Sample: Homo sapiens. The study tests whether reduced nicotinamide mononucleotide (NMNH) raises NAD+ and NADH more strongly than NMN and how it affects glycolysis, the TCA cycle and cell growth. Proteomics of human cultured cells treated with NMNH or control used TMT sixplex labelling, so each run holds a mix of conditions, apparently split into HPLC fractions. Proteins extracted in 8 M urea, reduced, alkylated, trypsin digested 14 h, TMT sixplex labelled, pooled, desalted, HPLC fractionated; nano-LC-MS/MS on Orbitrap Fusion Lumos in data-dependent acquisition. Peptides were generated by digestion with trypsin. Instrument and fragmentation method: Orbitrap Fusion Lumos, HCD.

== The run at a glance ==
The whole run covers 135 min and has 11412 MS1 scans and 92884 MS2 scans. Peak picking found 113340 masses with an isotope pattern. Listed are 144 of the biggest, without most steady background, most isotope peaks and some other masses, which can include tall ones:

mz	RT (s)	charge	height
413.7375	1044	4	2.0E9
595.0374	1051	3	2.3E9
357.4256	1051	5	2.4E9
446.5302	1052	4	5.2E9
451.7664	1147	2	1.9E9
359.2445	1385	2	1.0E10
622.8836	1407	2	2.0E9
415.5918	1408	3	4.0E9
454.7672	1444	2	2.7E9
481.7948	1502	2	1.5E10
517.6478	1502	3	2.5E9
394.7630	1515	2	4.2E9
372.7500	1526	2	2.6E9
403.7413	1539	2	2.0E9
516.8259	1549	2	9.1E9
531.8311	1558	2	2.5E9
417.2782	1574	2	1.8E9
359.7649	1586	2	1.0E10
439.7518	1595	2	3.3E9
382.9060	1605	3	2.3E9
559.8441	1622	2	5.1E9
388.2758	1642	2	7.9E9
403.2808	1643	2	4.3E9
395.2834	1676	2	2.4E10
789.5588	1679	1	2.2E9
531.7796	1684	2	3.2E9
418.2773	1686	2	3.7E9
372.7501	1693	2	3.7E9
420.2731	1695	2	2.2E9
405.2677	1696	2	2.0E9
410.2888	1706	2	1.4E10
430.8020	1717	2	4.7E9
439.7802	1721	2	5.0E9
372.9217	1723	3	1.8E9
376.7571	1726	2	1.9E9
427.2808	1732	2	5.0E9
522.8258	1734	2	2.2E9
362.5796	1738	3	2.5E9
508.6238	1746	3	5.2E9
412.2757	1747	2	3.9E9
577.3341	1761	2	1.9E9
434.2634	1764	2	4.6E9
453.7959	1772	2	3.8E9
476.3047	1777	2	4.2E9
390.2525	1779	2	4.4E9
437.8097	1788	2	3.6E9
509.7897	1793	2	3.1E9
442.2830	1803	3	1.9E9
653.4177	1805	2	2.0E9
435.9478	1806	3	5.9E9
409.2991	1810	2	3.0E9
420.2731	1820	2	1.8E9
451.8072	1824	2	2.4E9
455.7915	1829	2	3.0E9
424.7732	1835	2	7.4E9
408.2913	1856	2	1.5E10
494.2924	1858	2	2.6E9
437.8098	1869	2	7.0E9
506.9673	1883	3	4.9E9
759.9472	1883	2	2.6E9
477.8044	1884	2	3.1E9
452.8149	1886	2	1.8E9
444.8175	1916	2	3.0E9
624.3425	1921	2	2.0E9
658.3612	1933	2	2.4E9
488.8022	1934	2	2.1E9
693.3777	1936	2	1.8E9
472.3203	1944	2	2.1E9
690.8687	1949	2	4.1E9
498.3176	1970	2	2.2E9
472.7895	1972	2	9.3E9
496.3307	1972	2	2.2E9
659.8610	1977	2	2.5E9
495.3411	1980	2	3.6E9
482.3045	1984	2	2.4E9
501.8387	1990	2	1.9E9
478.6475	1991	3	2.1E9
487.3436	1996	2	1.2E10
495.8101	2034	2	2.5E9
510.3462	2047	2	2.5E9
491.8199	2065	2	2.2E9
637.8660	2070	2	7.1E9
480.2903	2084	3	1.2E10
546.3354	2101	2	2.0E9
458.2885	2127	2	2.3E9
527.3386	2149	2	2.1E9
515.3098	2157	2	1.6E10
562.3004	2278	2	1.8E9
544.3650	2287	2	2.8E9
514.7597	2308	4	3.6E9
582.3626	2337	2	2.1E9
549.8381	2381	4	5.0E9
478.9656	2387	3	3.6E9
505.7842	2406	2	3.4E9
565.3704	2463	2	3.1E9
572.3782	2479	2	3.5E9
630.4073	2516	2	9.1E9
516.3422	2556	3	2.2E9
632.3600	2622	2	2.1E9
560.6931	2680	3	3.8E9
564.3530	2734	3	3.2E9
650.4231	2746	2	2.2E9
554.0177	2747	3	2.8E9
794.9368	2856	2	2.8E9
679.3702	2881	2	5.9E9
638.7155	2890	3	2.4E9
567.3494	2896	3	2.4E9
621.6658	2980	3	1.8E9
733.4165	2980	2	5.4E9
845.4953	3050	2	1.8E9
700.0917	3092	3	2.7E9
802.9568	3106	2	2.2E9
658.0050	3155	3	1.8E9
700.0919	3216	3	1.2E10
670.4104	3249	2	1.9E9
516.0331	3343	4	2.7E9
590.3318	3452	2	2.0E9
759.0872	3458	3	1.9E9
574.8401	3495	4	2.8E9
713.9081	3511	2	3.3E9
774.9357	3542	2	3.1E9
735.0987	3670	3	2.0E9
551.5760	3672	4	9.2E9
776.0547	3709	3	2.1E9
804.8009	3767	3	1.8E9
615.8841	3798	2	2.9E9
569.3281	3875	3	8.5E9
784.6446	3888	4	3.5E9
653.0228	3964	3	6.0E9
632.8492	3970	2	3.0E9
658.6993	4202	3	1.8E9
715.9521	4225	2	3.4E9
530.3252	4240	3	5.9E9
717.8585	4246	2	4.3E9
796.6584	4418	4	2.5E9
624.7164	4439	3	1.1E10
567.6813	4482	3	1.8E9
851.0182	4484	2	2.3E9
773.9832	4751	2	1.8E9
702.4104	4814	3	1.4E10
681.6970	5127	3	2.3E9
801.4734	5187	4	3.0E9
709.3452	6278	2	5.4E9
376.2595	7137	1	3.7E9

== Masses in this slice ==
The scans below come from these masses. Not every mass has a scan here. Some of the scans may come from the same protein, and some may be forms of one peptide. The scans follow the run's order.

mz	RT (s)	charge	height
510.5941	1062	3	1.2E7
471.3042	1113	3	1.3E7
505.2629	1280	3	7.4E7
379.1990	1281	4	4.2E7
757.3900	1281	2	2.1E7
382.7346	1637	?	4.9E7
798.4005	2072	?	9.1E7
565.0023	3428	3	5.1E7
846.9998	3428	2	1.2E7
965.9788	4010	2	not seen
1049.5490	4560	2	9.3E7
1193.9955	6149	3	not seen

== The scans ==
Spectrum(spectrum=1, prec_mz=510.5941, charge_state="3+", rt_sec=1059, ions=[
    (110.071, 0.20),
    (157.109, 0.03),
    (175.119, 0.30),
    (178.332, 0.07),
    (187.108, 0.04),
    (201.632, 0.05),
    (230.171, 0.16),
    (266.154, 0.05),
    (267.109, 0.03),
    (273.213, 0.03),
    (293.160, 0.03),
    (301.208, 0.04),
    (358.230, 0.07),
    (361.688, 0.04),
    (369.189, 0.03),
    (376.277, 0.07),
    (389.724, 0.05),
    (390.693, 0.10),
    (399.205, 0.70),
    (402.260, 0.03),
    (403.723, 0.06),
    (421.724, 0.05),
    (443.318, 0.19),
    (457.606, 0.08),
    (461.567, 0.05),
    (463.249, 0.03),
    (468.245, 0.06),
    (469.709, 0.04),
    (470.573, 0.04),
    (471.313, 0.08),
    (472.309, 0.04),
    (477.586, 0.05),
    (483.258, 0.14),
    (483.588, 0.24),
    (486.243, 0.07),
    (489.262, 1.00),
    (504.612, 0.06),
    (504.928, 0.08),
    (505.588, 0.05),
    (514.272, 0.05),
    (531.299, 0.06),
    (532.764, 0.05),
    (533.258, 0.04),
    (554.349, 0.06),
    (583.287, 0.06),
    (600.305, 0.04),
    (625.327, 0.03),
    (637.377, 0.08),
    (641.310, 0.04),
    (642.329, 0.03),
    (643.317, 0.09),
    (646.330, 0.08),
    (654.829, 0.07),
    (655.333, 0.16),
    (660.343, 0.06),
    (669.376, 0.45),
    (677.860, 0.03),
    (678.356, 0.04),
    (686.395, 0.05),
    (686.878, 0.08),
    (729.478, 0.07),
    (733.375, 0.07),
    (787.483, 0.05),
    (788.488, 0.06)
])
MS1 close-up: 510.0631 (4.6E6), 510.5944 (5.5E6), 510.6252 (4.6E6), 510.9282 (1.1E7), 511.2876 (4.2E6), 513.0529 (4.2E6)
Putative peptide: (+229.16)-AGIM(+15.99)DHEEARR [firm]
From: Small ribosomal subunit protein uS8 (RPS15A, P62244)
Fragment assignments: 110.07 is immonium H, 157.11 is y1-H2O, 175.12 is y1, 201.63 is y3++, 230.17 is whole tag, 266.15 is y4++, 273.21 is a1, 301.21 is b1, 358.23 is b2, 390.69 is y6-NH3++, 399.21 is y6++, 402.26 is y3, 443.32 is a3, 471.31 is b3, 489.26 is precursor-CH4SO+++, 514.27 is y4-NH3, 531.30 is y4, 554.35 is b4-CH4SO, 642.33 is y5-H2O, 643.32 is y5-NH3, 660.34 is y5, 669.38 is b5-CH4SO, 733.38 is b5

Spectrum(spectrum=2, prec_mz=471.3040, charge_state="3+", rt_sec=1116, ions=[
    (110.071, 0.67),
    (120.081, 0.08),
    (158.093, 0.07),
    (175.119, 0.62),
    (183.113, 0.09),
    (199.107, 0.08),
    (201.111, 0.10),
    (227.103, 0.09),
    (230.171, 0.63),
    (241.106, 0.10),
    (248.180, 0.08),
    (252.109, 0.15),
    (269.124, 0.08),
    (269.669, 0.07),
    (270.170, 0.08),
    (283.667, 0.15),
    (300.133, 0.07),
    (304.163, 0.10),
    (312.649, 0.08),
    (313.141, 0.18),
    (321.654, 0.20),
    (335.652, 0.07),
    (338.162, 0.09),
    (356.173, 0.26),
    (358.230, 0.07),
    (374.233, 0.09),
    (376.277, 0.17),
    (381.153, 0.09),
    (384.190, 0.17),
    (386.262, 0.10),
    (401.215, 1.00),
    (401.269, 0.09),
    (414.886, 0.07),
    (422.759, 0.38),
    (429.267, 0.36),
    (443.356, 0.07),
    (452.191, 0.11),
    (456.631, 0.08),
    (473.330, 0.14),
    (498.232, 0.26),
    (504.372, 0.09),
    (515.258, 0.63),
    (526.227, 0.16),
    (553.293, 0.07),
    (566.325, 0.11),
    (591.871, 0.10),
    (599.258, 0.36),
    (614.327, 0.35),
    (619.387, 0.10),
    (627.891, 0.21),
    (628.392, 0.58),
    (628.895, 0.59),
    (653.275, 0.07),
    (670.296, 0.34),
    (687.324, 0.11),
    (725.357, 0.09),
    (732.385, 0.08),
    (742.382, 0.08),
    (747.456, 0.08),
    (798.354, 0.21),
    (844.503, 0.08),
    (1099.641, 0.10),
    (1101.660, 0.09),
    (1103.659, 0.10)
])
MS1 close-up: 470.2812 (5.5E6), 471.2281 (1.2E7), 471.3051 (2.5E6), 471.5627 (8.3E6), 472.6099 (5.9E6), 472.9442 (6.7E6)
Putative peptide: no peptide assigned

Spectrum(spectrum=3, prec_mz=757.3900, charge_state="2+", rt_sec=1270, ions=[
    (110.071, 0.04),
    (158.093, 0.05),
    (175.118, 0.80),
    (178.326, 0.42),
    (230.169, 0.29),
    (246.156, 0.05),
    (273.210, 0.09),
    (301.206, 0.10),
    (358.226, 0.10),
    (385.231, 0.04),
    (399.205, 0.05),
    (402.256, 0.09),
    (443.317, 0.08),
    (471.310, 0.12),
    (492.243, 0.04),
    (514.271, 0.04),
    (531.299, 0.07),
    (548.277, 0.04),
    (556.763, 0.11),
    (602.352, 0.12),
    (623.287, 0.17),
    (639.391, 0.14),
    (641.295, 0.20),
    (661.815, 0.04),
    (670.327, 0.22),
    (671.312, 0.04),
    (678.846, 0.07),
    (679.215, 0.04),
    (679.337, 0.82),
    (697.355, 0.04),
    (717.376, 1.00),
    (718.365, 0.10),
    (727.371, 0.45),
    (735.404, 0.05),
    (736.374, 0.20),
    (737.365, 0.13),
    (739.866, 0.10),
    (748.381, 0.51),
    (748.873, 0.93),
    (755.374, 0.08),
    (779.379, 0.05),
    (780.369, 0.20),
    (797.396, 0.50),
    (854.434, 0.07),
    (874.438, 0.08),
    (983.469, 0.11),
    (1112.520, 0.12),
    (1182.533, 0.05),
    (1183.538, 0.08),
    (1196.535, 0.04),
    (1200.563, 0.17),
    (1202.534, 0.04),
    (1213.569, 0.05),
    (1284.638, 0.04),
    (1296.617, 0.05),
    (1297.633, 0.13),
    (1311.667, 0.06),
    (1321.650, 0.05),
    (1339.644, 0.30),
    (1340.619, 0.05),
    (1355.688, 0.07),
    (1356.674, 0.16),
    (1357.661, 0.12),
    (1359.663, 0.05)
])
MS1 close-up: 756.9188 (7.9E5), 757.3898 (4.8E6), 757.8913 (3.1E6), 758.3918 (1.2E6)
Relative to scan 1, the neutral mass is about 16.00 Da lighter. Recurring here: that scan's b1, b2, b3, y1, y3, y4 and y6++. Shifted by that mass: that scan's b5 to 717.38.
Putative peptide: (+229.16)-AGIMDHEEARR [firm]
From: Small ribosomal subunit protein uS8 (RPS15A, P62244)
Fragment assignments: 110.07 is immonium H, 158.09 is y1-NH3, 175.12 is y1, 230.17 is whole tag, 273.21 is a1, 301.21 is b1, 358.23 is b2, 385.23 is y3-NH3, 399.21 is y6++, 402.26 is y3, 443.32 is a3, 471.31 is b3, 492.24 is b7++, 514.27 is y4-NH3, 531.30 is y4, 556.76 is b8++, 602.35 is b4, 661.82 is b10-NH3++, 670.33 is b10++, 717.38 is b5, 748.38 is precursor-H2O++, 748.87 is precursor-NH3++, 779.38 is y6-H2O, 780.37 is y6-NH3, 797.40 is y6, 854.43 is b6, 983.47 is b7, 1112.52 is b8, 1196.54 is y10-NH3, 1213.57 is y10, 1311.67 is a10, 1321.65 is b10-H2O, 1339.64 is b10

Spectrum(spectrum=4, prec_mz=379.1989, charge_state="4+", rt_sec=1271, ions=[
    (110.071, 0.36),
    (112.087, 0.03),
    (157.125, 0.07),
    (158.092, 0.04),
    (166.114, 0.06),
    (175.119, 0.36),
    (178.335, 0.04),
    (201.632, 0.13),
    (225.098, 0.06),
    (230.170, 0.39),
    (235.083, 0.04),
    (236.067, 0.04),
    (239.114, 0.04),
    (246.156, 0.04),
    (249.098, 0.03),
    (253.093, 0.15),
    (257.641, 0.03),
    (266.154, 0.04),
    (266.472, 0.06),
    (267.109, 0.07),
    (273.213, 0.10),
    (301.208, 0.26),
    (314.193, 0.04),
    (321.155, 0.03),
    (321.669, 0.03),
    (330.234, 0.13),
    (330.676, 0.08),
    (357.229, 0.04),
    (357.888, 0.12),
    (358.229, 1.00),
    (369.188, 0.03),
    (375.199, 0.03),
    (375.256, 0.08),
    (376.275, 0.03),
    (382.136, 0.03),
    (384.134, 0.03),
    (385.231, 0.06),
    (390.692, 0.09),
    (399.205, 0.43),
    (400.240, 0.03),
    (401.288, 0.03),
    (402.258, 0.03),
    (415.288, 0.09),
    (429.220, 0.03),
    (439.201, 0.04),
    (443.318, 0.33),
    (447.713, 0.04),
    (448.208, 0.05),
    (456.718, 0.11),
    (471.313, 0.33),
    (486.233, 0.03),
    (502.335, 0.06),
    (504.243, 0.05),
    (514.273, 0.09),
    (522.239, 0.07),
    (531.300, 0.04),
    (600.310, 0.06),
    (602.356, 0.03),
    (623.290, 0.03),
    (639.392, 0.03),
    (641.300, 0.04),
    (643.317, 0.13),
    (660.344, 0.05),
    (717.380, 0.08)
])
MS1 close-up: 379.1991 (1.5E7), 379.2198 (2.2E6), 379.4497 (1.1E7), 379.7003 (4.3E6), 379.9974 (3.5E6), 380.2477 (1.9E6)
Same neutral mass as scan 3, in a different charge state and at about the same time. The peaks in common include scan 3's b2, b3, b4, b5, y1, y3, y4 and y6++.
Putative peptide: (+229.16)-AGIMDHEEARR [firm]
From: Small ribosomal subunit protein uS8 (RPS15A, P62244)
Fragment assignments: 110.07 is immonium H, 112.09 is immonium R-NH3, 158.09 is y1-NH3, 166.11 is y2++, 175.12 is y1, 201.63 is y3++, 225.10 is DH-CO internal, 230.17 is whole tag, 239.11 is HE-CO internal, 249.10 is HE-H2O internal, 253.09 is DH internal, 257.64 is y4-NH3++, 266.15 is y4++, 266.47 is y6+++, 267.11 is HE internal, 273.21 is a1, 301.21 is b1, 314.19 is y2-NH3, 321.67 is y5-H2O++, 330.23 is a2, 330.68 is y5++, 358.23 is b2, 382.14 is DHE internal, 384.13 is MDH internal, 385.23 is y3-NH3, 390.69 is y6-NH3++, 399.21 is y6++, 402.26 is y3, 443.32 is a3, 447.71 is y7-H2O++, 448.21 is y7-NH3++, 456.72 is y7++, 471.31 is b3, 486.23 is EEAR internal, 514.27 is y4-NH3, 522.24 is y8++, 531.30 is y4, 602.36 is b4, 643.32 is y5-NH3, 660.34 is y5, 717.38 is b5

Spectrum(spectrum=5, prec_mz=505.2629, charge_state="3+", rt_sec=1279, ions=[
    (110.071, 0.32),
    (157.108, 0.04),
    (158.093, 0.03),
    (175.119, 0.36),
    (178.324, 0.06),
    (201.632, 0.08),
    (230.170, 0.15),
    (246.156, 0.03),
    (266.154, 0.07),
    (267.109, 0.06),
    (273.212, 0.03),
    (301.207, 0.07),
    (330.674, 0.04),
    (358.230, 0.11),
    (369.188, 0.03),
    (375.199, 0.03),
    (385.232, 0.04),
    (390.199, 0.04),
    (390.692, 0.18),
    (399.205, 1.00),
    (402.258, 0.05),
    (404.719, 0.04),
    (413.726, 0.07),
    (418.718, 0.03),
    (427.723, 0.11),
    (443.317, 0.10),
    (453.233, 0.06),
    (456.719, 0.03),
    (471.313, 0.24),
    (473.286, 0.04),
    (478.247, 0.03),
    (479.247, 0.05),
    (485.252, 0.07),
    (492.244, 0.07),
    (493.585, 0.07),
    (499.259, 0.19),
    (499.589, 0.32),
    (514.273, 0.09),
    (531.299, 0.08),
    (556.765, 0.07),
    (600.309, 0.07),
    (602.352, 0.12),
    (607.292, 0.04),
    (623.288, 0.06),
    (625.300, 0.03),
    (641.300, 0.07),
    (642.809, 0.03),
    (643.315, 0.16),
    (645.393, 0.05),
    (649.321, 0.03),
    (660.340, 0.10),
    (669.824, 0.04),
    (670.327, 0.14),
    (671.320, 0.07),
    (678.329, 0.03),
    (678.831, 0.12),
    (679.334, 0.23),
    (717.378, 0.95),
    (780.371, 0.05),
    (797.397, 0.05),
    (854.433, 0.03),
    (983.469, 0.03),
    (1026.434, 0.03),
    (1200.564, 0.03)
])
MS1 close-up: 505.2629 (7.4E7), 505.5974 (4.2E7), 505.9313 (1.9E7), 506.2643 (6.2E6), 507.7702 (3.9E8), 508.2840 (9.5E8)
The same neutral mass as scan 4, in a different charge state and at about the same time. Recurring here: that scan's y3, y3++, y4, y4++, y5, y5++, y6++ and y7++.
Putative peptide: (+229.16)-AGIMDHEEARR [firm]
From: Small ribosomal subunit protein uS8 (RPS15A, P62244)
Fragment assignments: 110.07 is immonium H, 157.11 is y1-H2O, 158.09 is y1-NH3, 175.12 is y1, 201.63 is y3++, 230.17 is whole tag, 266.15 is y4++, 267.11 is HE internal, 273.21 is a1, 301.21 is b1, 330.67 is y5++, 358.23 is b2, 385.23 is y3-NH3, 390.20 is y6-H2O++, 390.69 is y6-NH3++, 399.21 is y6++, 402.26 is y3, 418.72 is b6-H2O++, 427.72 is b6++, 443.32 is a3, 456.72 is y7++, 471.31 is b3, 492.24 is b7++, 499.26 is precursor-H2O+++, 499.59 is precursor-NH3+++, 514.27 is y4-NH3, 531.30 is y4, 556.77 is b8++, 602.35 is b4, 607.29 is y10++, 643.32 is y5-NH3, 660.34 is y5, 717.38 is b5, 780.37 is y6-NH3, 797.40 is y6, 854.43 is b6, 1026.43 is y8-NH3

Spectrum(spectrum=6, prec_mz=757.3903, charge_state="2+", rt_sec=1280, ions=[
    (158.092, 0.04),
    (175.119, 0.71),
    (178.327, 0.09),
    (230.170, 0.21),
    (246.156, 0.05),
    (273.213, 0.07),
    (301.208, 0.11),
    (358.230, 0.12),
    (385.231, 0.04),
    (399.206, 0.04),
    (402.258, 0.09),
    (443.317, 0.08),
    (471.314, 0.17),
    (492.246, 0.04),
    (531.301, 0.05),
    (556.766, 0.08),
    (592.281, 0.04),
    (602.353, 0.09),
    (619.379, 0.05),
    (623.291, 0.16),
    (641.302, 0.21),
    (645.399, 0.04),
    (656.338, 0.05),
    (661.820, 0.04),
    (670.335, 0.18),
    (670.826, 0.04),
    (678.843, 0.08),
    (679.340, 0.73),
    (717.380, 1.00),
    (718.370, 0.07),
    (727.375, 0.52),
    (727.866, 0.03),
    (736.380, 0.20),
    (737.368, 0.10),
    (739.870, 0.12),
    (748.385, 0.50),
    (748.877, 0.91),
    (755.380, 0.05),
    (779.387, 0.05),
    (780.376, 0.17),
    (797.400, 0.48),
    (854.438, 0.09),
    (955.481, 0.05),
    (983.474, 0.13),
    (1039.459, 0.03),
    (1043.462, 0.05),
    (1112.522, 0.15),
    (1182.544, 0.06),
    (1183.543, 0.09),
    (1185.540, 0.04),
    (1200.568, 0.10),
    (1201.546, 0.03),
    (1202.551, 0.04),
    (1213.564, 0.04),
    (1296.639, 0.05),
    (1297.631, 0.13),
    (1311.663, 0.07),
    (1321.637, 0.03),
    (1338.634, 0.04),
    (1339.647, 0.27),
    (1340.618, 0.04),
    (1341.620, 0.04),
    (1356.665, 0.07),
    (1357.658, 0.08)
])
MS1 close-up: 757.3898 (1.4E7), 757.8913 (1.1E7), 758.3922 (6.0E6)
Same neutral mass as scan 4, in a different charge state and at about the same time. Recurring here: that scan's b2, b3, b4, b5, y1, y3, y4 and y6++.
Putative peptide: (+229.16)-AGIMDHEEARR [firm]
From: Small ribosomal subunit protein uS8 (RPS15A, P62244)
Fragment assignments: 158.09 is y1-NH3, 175.12 is y1, 230.17 is whole tag, 273.21 is a1, 301.21 is b1, 358.23 is b2, 385.23 is y3-NH3, 399.21 is y6++, 402.26 is y3, 443.32 is a3, 471.31 is b3, 492.25 is b7++, 531.30 is y4, 556.77 is b8++, 592.28 is b9++, 602.35 is b4, 661.82 is b10-NH3++, 670.34 is b10++, 717.38 is b5, 748.39 is precursor-H2O++, 748.88 is precursor-NH3++, 779.39 is y6-H2O, 780.38 is y6-NH3, 797.40 is y6, 854.44 is b6, 955.48 is a7, 983.47 is b7, 1043.46 is y8, 1112.52 is b8, 1183.54 is b9, 1213.56 is y10, 1311.66 is a10, 1321.64 is b10-H2O, 1339.65 is b10

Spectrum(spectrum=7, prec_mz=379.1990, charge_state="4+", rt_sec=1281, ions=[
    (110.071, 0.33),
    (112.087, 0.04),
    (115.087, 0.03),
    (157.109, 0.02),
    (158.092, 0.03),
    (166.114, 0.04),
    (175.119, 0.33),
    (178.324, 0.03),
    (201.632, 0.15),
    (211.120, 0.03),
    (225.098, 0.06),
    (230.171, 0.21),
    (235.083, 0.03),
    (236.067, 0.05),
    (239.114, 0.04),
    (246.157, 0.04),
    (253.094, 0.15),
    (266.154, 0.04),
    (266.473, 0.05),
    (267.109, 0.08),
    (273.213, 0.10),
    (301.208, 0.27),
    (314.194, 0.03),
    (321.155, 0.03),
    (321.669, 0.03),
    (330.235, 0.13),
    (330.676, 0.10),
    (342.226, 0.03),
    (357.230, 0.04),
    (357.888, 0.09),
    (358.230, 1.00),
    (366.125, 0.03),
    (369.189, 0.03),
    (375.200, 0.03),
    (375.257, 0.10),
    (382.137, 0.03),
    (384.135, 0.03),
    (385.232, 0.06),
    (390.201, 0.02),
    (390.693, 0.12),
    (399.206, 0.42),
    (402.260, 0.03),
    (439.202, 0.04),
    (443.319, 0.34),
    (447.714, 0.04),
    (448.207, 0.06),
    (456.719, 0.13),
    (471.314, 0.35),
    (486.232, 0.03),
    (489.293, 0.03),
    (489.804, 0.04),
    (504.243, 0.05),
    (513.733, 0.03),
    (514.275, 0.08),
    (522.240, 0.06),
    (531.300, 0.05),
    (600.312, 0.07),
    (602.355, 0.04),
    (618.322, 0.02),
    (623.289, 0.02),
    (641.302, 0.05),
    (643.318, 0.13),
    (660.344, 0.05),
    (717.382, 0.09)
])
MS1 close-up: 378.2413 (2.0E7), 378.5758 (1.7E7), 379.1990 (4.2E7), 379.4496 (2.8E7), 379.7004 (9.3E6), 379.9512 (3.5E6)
The same neutral mass as scan 5, in a different charge state and at about the same time. Shared peaks include scan 5's y3, y3++, y4, y4++, y5, y5++, y6++ and y7++.
Putative peptide: (+229.16)-AGIMDHEEARR [firm]
From: Small ribosomal subunit protein uS8 (RPS15A, P62244)
Fragment assignments: 110.07 is immonium H, 112.09 is immonium R-NH3, 157.11 is y1-H2O, 158.09 is y1-NH3, 166.11 is y2++, 175.12 is y1, 201.63 is y3++, 225.10 is DH-CO internal, 230.17 is whole tag, 239.11 is HE-CO internal, 253.09 is DH internal, 266.15 is y4++, 266.47 is y6+++, 267.11 is HE internal, 273.21 is a1, 301.21 is b1, 314.19 is y2-NH3, 321.67 is y5-H2O++, 330.24 is a2, 330.68 is y5++, 358.23 is b2, 382.14 is DHE internal, 384.14 is MDH internal, 385.23 is y3-NH3, 390.20 is y6-H2O++, 390.69 is y6-NH3++, 399.21 is y6++, 402.26 is y3, 443.32 is a3, 447.71 is y7-H2O++, 448.21 is y7-NH3++, 456.72 is y7++, 471.31 is b3, 486.23 is EEAR internal, 514.28 is y4-NH3, 522.24 is y8++, 531.30 is y4, 602.36 is b4, 643.32 is y5-NH3, 660.34 is y5, 717.38 is b5

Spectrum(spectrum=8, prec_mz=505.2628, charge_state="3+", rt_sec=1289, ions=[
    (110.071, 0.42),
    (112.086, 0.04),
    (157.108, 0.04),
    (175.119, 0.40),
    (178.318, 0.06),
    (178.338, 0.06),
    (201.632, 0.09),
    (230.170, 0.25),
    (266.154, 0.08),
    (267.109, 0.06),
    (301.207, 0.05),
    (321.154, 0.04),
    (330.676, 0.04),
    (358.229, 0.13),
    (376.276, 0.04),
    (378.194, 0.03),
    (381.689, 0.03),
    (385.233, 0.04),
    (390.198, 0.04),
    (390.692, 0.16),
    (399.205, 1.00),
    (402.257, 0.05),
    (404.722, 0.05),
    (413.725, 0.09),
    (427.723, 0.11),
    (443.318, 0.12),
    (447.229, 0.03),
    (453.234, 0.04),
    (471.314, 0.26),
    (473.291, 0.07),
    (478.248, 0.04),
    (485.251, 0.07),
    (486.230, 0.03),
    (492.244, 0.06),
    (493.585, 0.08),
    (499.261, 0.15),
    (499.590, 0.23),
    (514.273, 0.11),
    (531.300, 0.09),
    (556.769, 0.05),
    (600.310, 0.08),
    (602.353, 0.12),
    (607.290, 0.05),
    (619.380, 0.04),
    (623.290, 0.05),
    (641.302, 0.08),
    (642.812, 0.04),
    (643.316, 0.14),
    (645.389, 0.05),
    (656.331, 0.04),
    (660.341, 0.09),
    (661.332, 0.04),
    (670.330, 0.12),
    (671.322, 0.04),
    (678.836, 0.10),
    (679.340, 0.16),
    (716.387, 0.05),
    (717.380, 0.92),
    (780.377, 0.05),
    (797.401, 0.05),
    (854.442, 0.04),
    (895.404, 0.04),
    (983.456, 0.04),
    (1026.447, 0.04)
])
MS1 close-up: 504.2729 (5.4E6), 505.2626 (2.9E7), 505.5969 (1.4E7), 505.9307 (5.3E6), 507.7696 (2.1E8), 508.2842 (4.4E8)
Same neutral mass as scan 4, at another charge and at about the same time. Shared peaks include scan 4's y1, y3, y3++, y4, y4++, y5, y5++ and y6++.
Putative peptide: (+229.16)-AGIMDHEEARR [firm]
From: Small ribosomal subunit protein uS8 (RPS15A, P62244)
Fragment assignments: 110.07 is immonium H, 112.09 is immonium R-NH3, 157.11 is y1-H2O, 175.12 is y1, 201.63 is y3++, 230.17 is whole tag, 266.15 is y4++, 267.11 is HE internal, 301.21 is b1, 330.68 is y5++, 358.23 is b2, 385.23 is y3-NH3, 390.20 is y6-H2O++, 390.69 is y6-NH3++, 399.21 is y6++, 402.26 is y3, 427.72 is b6++, 443.32 is a3, 471.31 is b3, 486.23 is EEAR internal, 492.24 is b7++, 499.26 is precursor-H2O+++, 499.59 is precursor-NH3+++, 514.27 is y4-NH3, 531.30 is y4, 556.77 is b8++, 602.35 is b4, 607.29 is y10++, 643.32 is y5-NH3, 660.34 is y5, 661.33 is b10-H2O++, 670.33 is b10++, 717.38 is b5, 780.38 is y6-NH3, 797.40 is y6, 854.44 is b6, 895.40 is y7-NH3, 1026.45 is y8-NH3

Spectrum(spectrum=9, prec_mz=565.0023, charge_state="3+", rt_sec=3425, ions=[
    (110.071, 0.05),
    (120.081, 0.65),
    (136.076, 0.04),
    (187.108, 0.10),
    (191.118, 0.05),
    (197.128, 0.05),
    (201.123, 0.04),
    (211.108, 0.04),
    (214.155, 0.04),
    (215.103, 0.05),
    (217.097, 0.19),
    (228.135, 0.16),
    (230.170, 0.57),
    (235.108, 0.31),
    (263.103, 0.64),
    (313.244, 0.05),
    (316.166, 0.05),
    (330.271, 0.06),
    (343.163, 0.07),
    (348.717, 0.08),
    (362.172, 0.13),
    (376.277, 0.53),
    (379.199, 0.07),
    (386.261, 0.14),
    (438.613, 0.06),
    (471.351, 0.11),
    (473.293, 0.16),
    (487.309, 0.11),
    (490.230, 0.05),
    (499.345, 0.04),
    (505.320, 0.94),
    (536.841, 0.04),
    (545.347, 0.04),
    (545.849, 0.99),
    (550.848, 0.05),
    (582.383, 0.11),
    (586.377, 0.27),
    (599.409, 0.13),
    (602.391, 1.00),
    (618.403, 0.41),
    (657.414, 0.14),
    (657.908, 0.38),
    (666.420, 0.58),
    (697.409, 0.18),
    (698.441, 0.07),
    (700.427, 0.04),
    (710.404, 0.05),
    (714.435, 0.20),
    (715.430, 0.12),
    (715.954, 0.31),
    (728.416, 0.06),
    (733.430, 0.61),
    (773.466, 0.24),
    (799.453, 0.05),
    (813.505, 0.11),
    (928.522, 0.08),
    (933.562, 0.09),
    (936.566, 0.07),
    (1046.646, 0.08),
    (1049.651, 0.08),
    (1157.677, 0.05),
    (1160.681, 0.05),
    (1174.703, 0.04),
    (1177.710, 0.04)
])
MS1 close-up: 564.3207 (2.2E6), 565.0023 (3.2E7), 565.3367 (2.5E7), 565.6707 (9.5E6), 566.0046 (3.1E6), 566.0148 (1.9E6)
Putative peptide: FDVQLK(+229.16)DLEK(+229.16) [firm]
From: Small ribosomal subunit protein uS8 (RPS15A, P62244)
Fragment assignments: 120.08 is immonium F, 187.11 is DV-CO internal, 215.10 is DV internal, 228.14 is VQ internal, 230.17 is whole tag, 235.11 is a2, 263.10 is b2, 343.16 is DVQ internal, 362.17 is b3, 376.28 is y1, 471.35 is LK(+229.16) internal, 473.29 is K(+229.16)D internal, 487.31 is y2-H2O, 490.23 is b4, 505.32 is y2, 536.84 is y5-H2O++, 545.85 is y5++, 586.38 is LK(+229.16)D internal, 599.41 is QLK(+229.16) internal, 602.39 is y6++, 618.40 is y3, 657.41 is y7-H2O++, 657.91 is y7-NH3++, 666.42 is y7++, 714.44 is QLK(+229.16)D internal, 715.95 is y8++, 733.43 is y4, 773.47 is y9++

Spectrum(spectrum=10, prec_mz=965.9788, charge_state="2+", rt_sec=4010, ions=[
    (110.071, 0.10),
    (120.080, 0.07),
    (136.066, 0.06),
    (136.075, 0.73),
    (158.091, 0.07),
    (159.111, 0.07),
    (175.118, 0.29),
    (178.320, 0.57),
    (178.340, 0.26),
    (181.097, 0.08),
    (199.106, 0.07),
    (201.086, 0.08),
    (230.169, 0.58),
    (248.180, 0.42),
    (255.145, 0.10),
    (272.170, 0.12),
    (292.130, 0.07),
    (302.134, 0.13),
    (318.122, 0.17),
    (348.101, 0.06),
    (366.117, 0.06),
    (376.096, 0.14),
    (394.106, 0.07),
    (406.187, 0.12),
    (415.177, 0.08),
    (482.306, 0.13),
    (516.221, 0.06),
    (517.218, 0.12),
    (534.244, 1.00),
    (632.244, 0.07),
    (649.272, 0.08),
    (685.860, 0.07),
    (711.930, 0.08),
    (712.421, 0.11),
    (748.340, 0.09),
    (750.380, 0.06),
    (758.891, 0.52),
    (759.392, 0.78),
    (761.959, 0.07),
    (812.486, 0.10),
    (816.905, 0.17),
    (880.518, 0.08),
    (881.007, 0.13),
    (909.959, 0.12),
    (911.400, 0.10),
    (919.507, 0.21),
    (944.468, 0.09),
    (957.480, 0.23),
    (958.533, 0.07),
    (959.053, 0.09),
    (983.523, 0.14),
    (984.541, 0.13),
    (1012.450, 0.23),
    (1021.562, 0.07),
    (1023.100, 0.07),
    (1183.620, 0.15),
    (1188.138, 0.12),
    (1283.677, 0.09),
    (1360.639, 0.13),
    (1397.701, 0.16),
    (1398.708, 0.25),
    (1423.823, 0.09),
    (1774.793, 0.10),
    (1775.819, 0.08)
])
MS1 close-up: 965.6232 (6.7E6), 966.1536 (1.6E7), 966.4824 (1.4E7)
Putative peptide: (+42.01)-ASVDFK(+229.16)TYVDQAC(+57.02)R [firm]
From: NTF2-related export protein 1 (NXT1, Q9UKK6)
Fragment assignments: 120.08 is immonium F, 136.08 is immonium Y, 158.09 is y1-NH3, 175.12 is y1, 201.09 is b2, 230.17 is whole tag, 302.13 is SVD internal, 318.12 is y2-NH3, 406.19 is y3, 415.18 is b4, 517.22 is y4-NH3, 534.24 is y4, 632.24 is y5-NH3, 649.27 is y5, 748.34 is y6, 750.38 is y10-NH3++, 758.89 is y10++, 759.39 is y10++ iso1, 911.40 is y7, 919.51 is b6, 1012.45 is y8, 1183.62 is b8, 1397.70 is b10, 1398.71 is b10 iso1

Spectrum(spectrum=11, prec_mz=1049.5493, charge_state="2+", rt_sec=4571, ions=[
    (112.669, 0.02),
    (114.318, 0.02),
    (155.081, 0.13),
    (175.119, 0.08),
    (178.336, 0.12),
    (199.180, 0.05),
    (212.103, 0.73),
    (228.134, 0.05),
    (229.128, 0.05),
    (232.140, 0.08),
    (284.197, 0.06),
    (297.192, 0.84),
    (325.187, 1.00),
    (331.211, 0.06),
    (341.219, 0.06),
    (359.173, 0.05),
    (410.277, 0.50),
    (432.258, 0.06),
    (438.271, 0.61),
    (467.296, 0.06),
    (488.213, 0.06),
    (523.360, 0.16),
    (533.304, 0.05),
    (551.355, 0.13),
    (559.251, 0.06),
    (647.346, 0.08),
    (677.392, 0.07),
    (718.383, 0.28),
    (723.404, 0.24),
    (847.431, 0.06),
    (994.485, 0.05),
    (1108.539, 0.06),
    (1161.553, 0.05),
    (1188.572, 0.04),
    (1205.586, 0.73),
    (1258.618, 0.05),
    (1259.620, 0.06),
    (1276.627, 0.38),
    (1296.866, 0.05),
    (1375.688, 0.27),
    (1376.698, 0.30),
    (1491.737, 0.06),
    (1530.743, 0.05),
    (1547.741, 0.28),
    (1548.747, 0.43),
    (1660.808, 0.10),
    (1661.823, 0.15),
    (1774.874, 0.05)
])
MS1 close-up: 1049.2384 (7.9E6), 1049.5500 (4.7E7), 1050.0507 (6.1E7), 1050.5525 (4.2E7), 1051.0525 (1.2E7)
Putative peptide: no confident match

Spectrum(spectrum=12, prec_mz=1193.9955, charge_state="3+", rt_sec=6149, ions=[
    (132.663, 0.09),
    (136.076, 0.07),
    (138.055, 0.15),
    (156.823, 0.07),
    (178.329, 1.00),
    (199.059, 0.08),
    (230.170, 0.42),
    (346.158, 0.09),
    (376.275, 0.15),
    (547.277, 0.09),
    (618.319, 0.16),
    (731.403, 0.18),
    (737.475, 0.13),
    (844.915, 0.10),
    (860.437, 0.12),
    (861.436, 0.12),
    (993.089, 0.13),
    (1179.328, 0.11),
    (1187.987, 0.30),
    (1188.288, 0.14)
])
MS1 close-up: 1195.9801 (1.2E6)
Putative peptide: (+229.16)-MGEAIETTQQLYPSLLERNPNLLFTLK(+229.16) as its M+2 isotope [tentative]; else (+229.16)-MGEAIETTQQLYPSLLERN(+0.98)PNLLFTLK(+229.16) as its M+1 isotope [speculative]; else (+229.16)-MGEAIETTQQLYPSLLERNPN(+0.98)LLFTLK(+229.16) as its M+1 isotope [speculative]
The 1 Da shift has two readings: isotope or deamidation.
From: Ran-binding protein 9 (RANBP9, Q96S59), if the peptide is right
Fragment assignments for the leading candidate: 136.08 is immonium Y, 230.17 is whole tag, 376.28 is y1, 547.28 is b3, 618.32 is b4, 731.40 is b5, 737.48 is y4, 860.44 is b6, 861.44 is b6 iso1

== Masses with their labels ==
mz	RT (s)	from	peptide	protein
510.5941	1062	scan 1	(+229.16)-AGIM(+15.99)DHEEARR	RPS15A
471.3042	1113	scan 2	unknown	-
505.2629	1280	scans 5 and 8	(+229.16)-AGIMDHEEARR	RPS15A
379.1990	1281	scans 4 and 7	(+229.16)-AGIMDHEEARR	RPS15A
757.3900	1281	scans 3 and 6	(+229.16)-AGIMDHEEARR	RPS15A
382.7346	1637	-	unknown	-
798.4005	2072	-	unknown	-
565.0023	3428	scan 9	FDVQLK(+229.16)DLEK(+229.16)	RPS15A
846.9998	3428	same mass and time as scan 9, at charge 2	FDVQLK(+229.16)DLEK(+229.16)	RPS15A
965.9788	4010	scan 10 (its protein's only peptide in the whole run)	(+42.01)-ASVDFK(+229.16)TYVDQAC(+57.02)R	NXT1 (rests on one peptide)
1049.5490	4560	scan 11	unknown	-
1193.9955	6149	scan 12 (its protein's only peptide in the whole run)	(+229.16)-MGEAIETTQQLYPSLLERNPNLLFTLK(+229.16) as its M+2 isotope (only a guess)	RANBP9, if the peptide is right (rests on one peptide)

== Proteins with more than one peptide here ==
- Scans 1, 3, 4, 5, 6, 7, 8 and 9: 2 peptides of Small ribosomal subunit protein uS8 (RPS15A, P62244). These scans cover residues 79-88 and 108-118 of its 130 residues.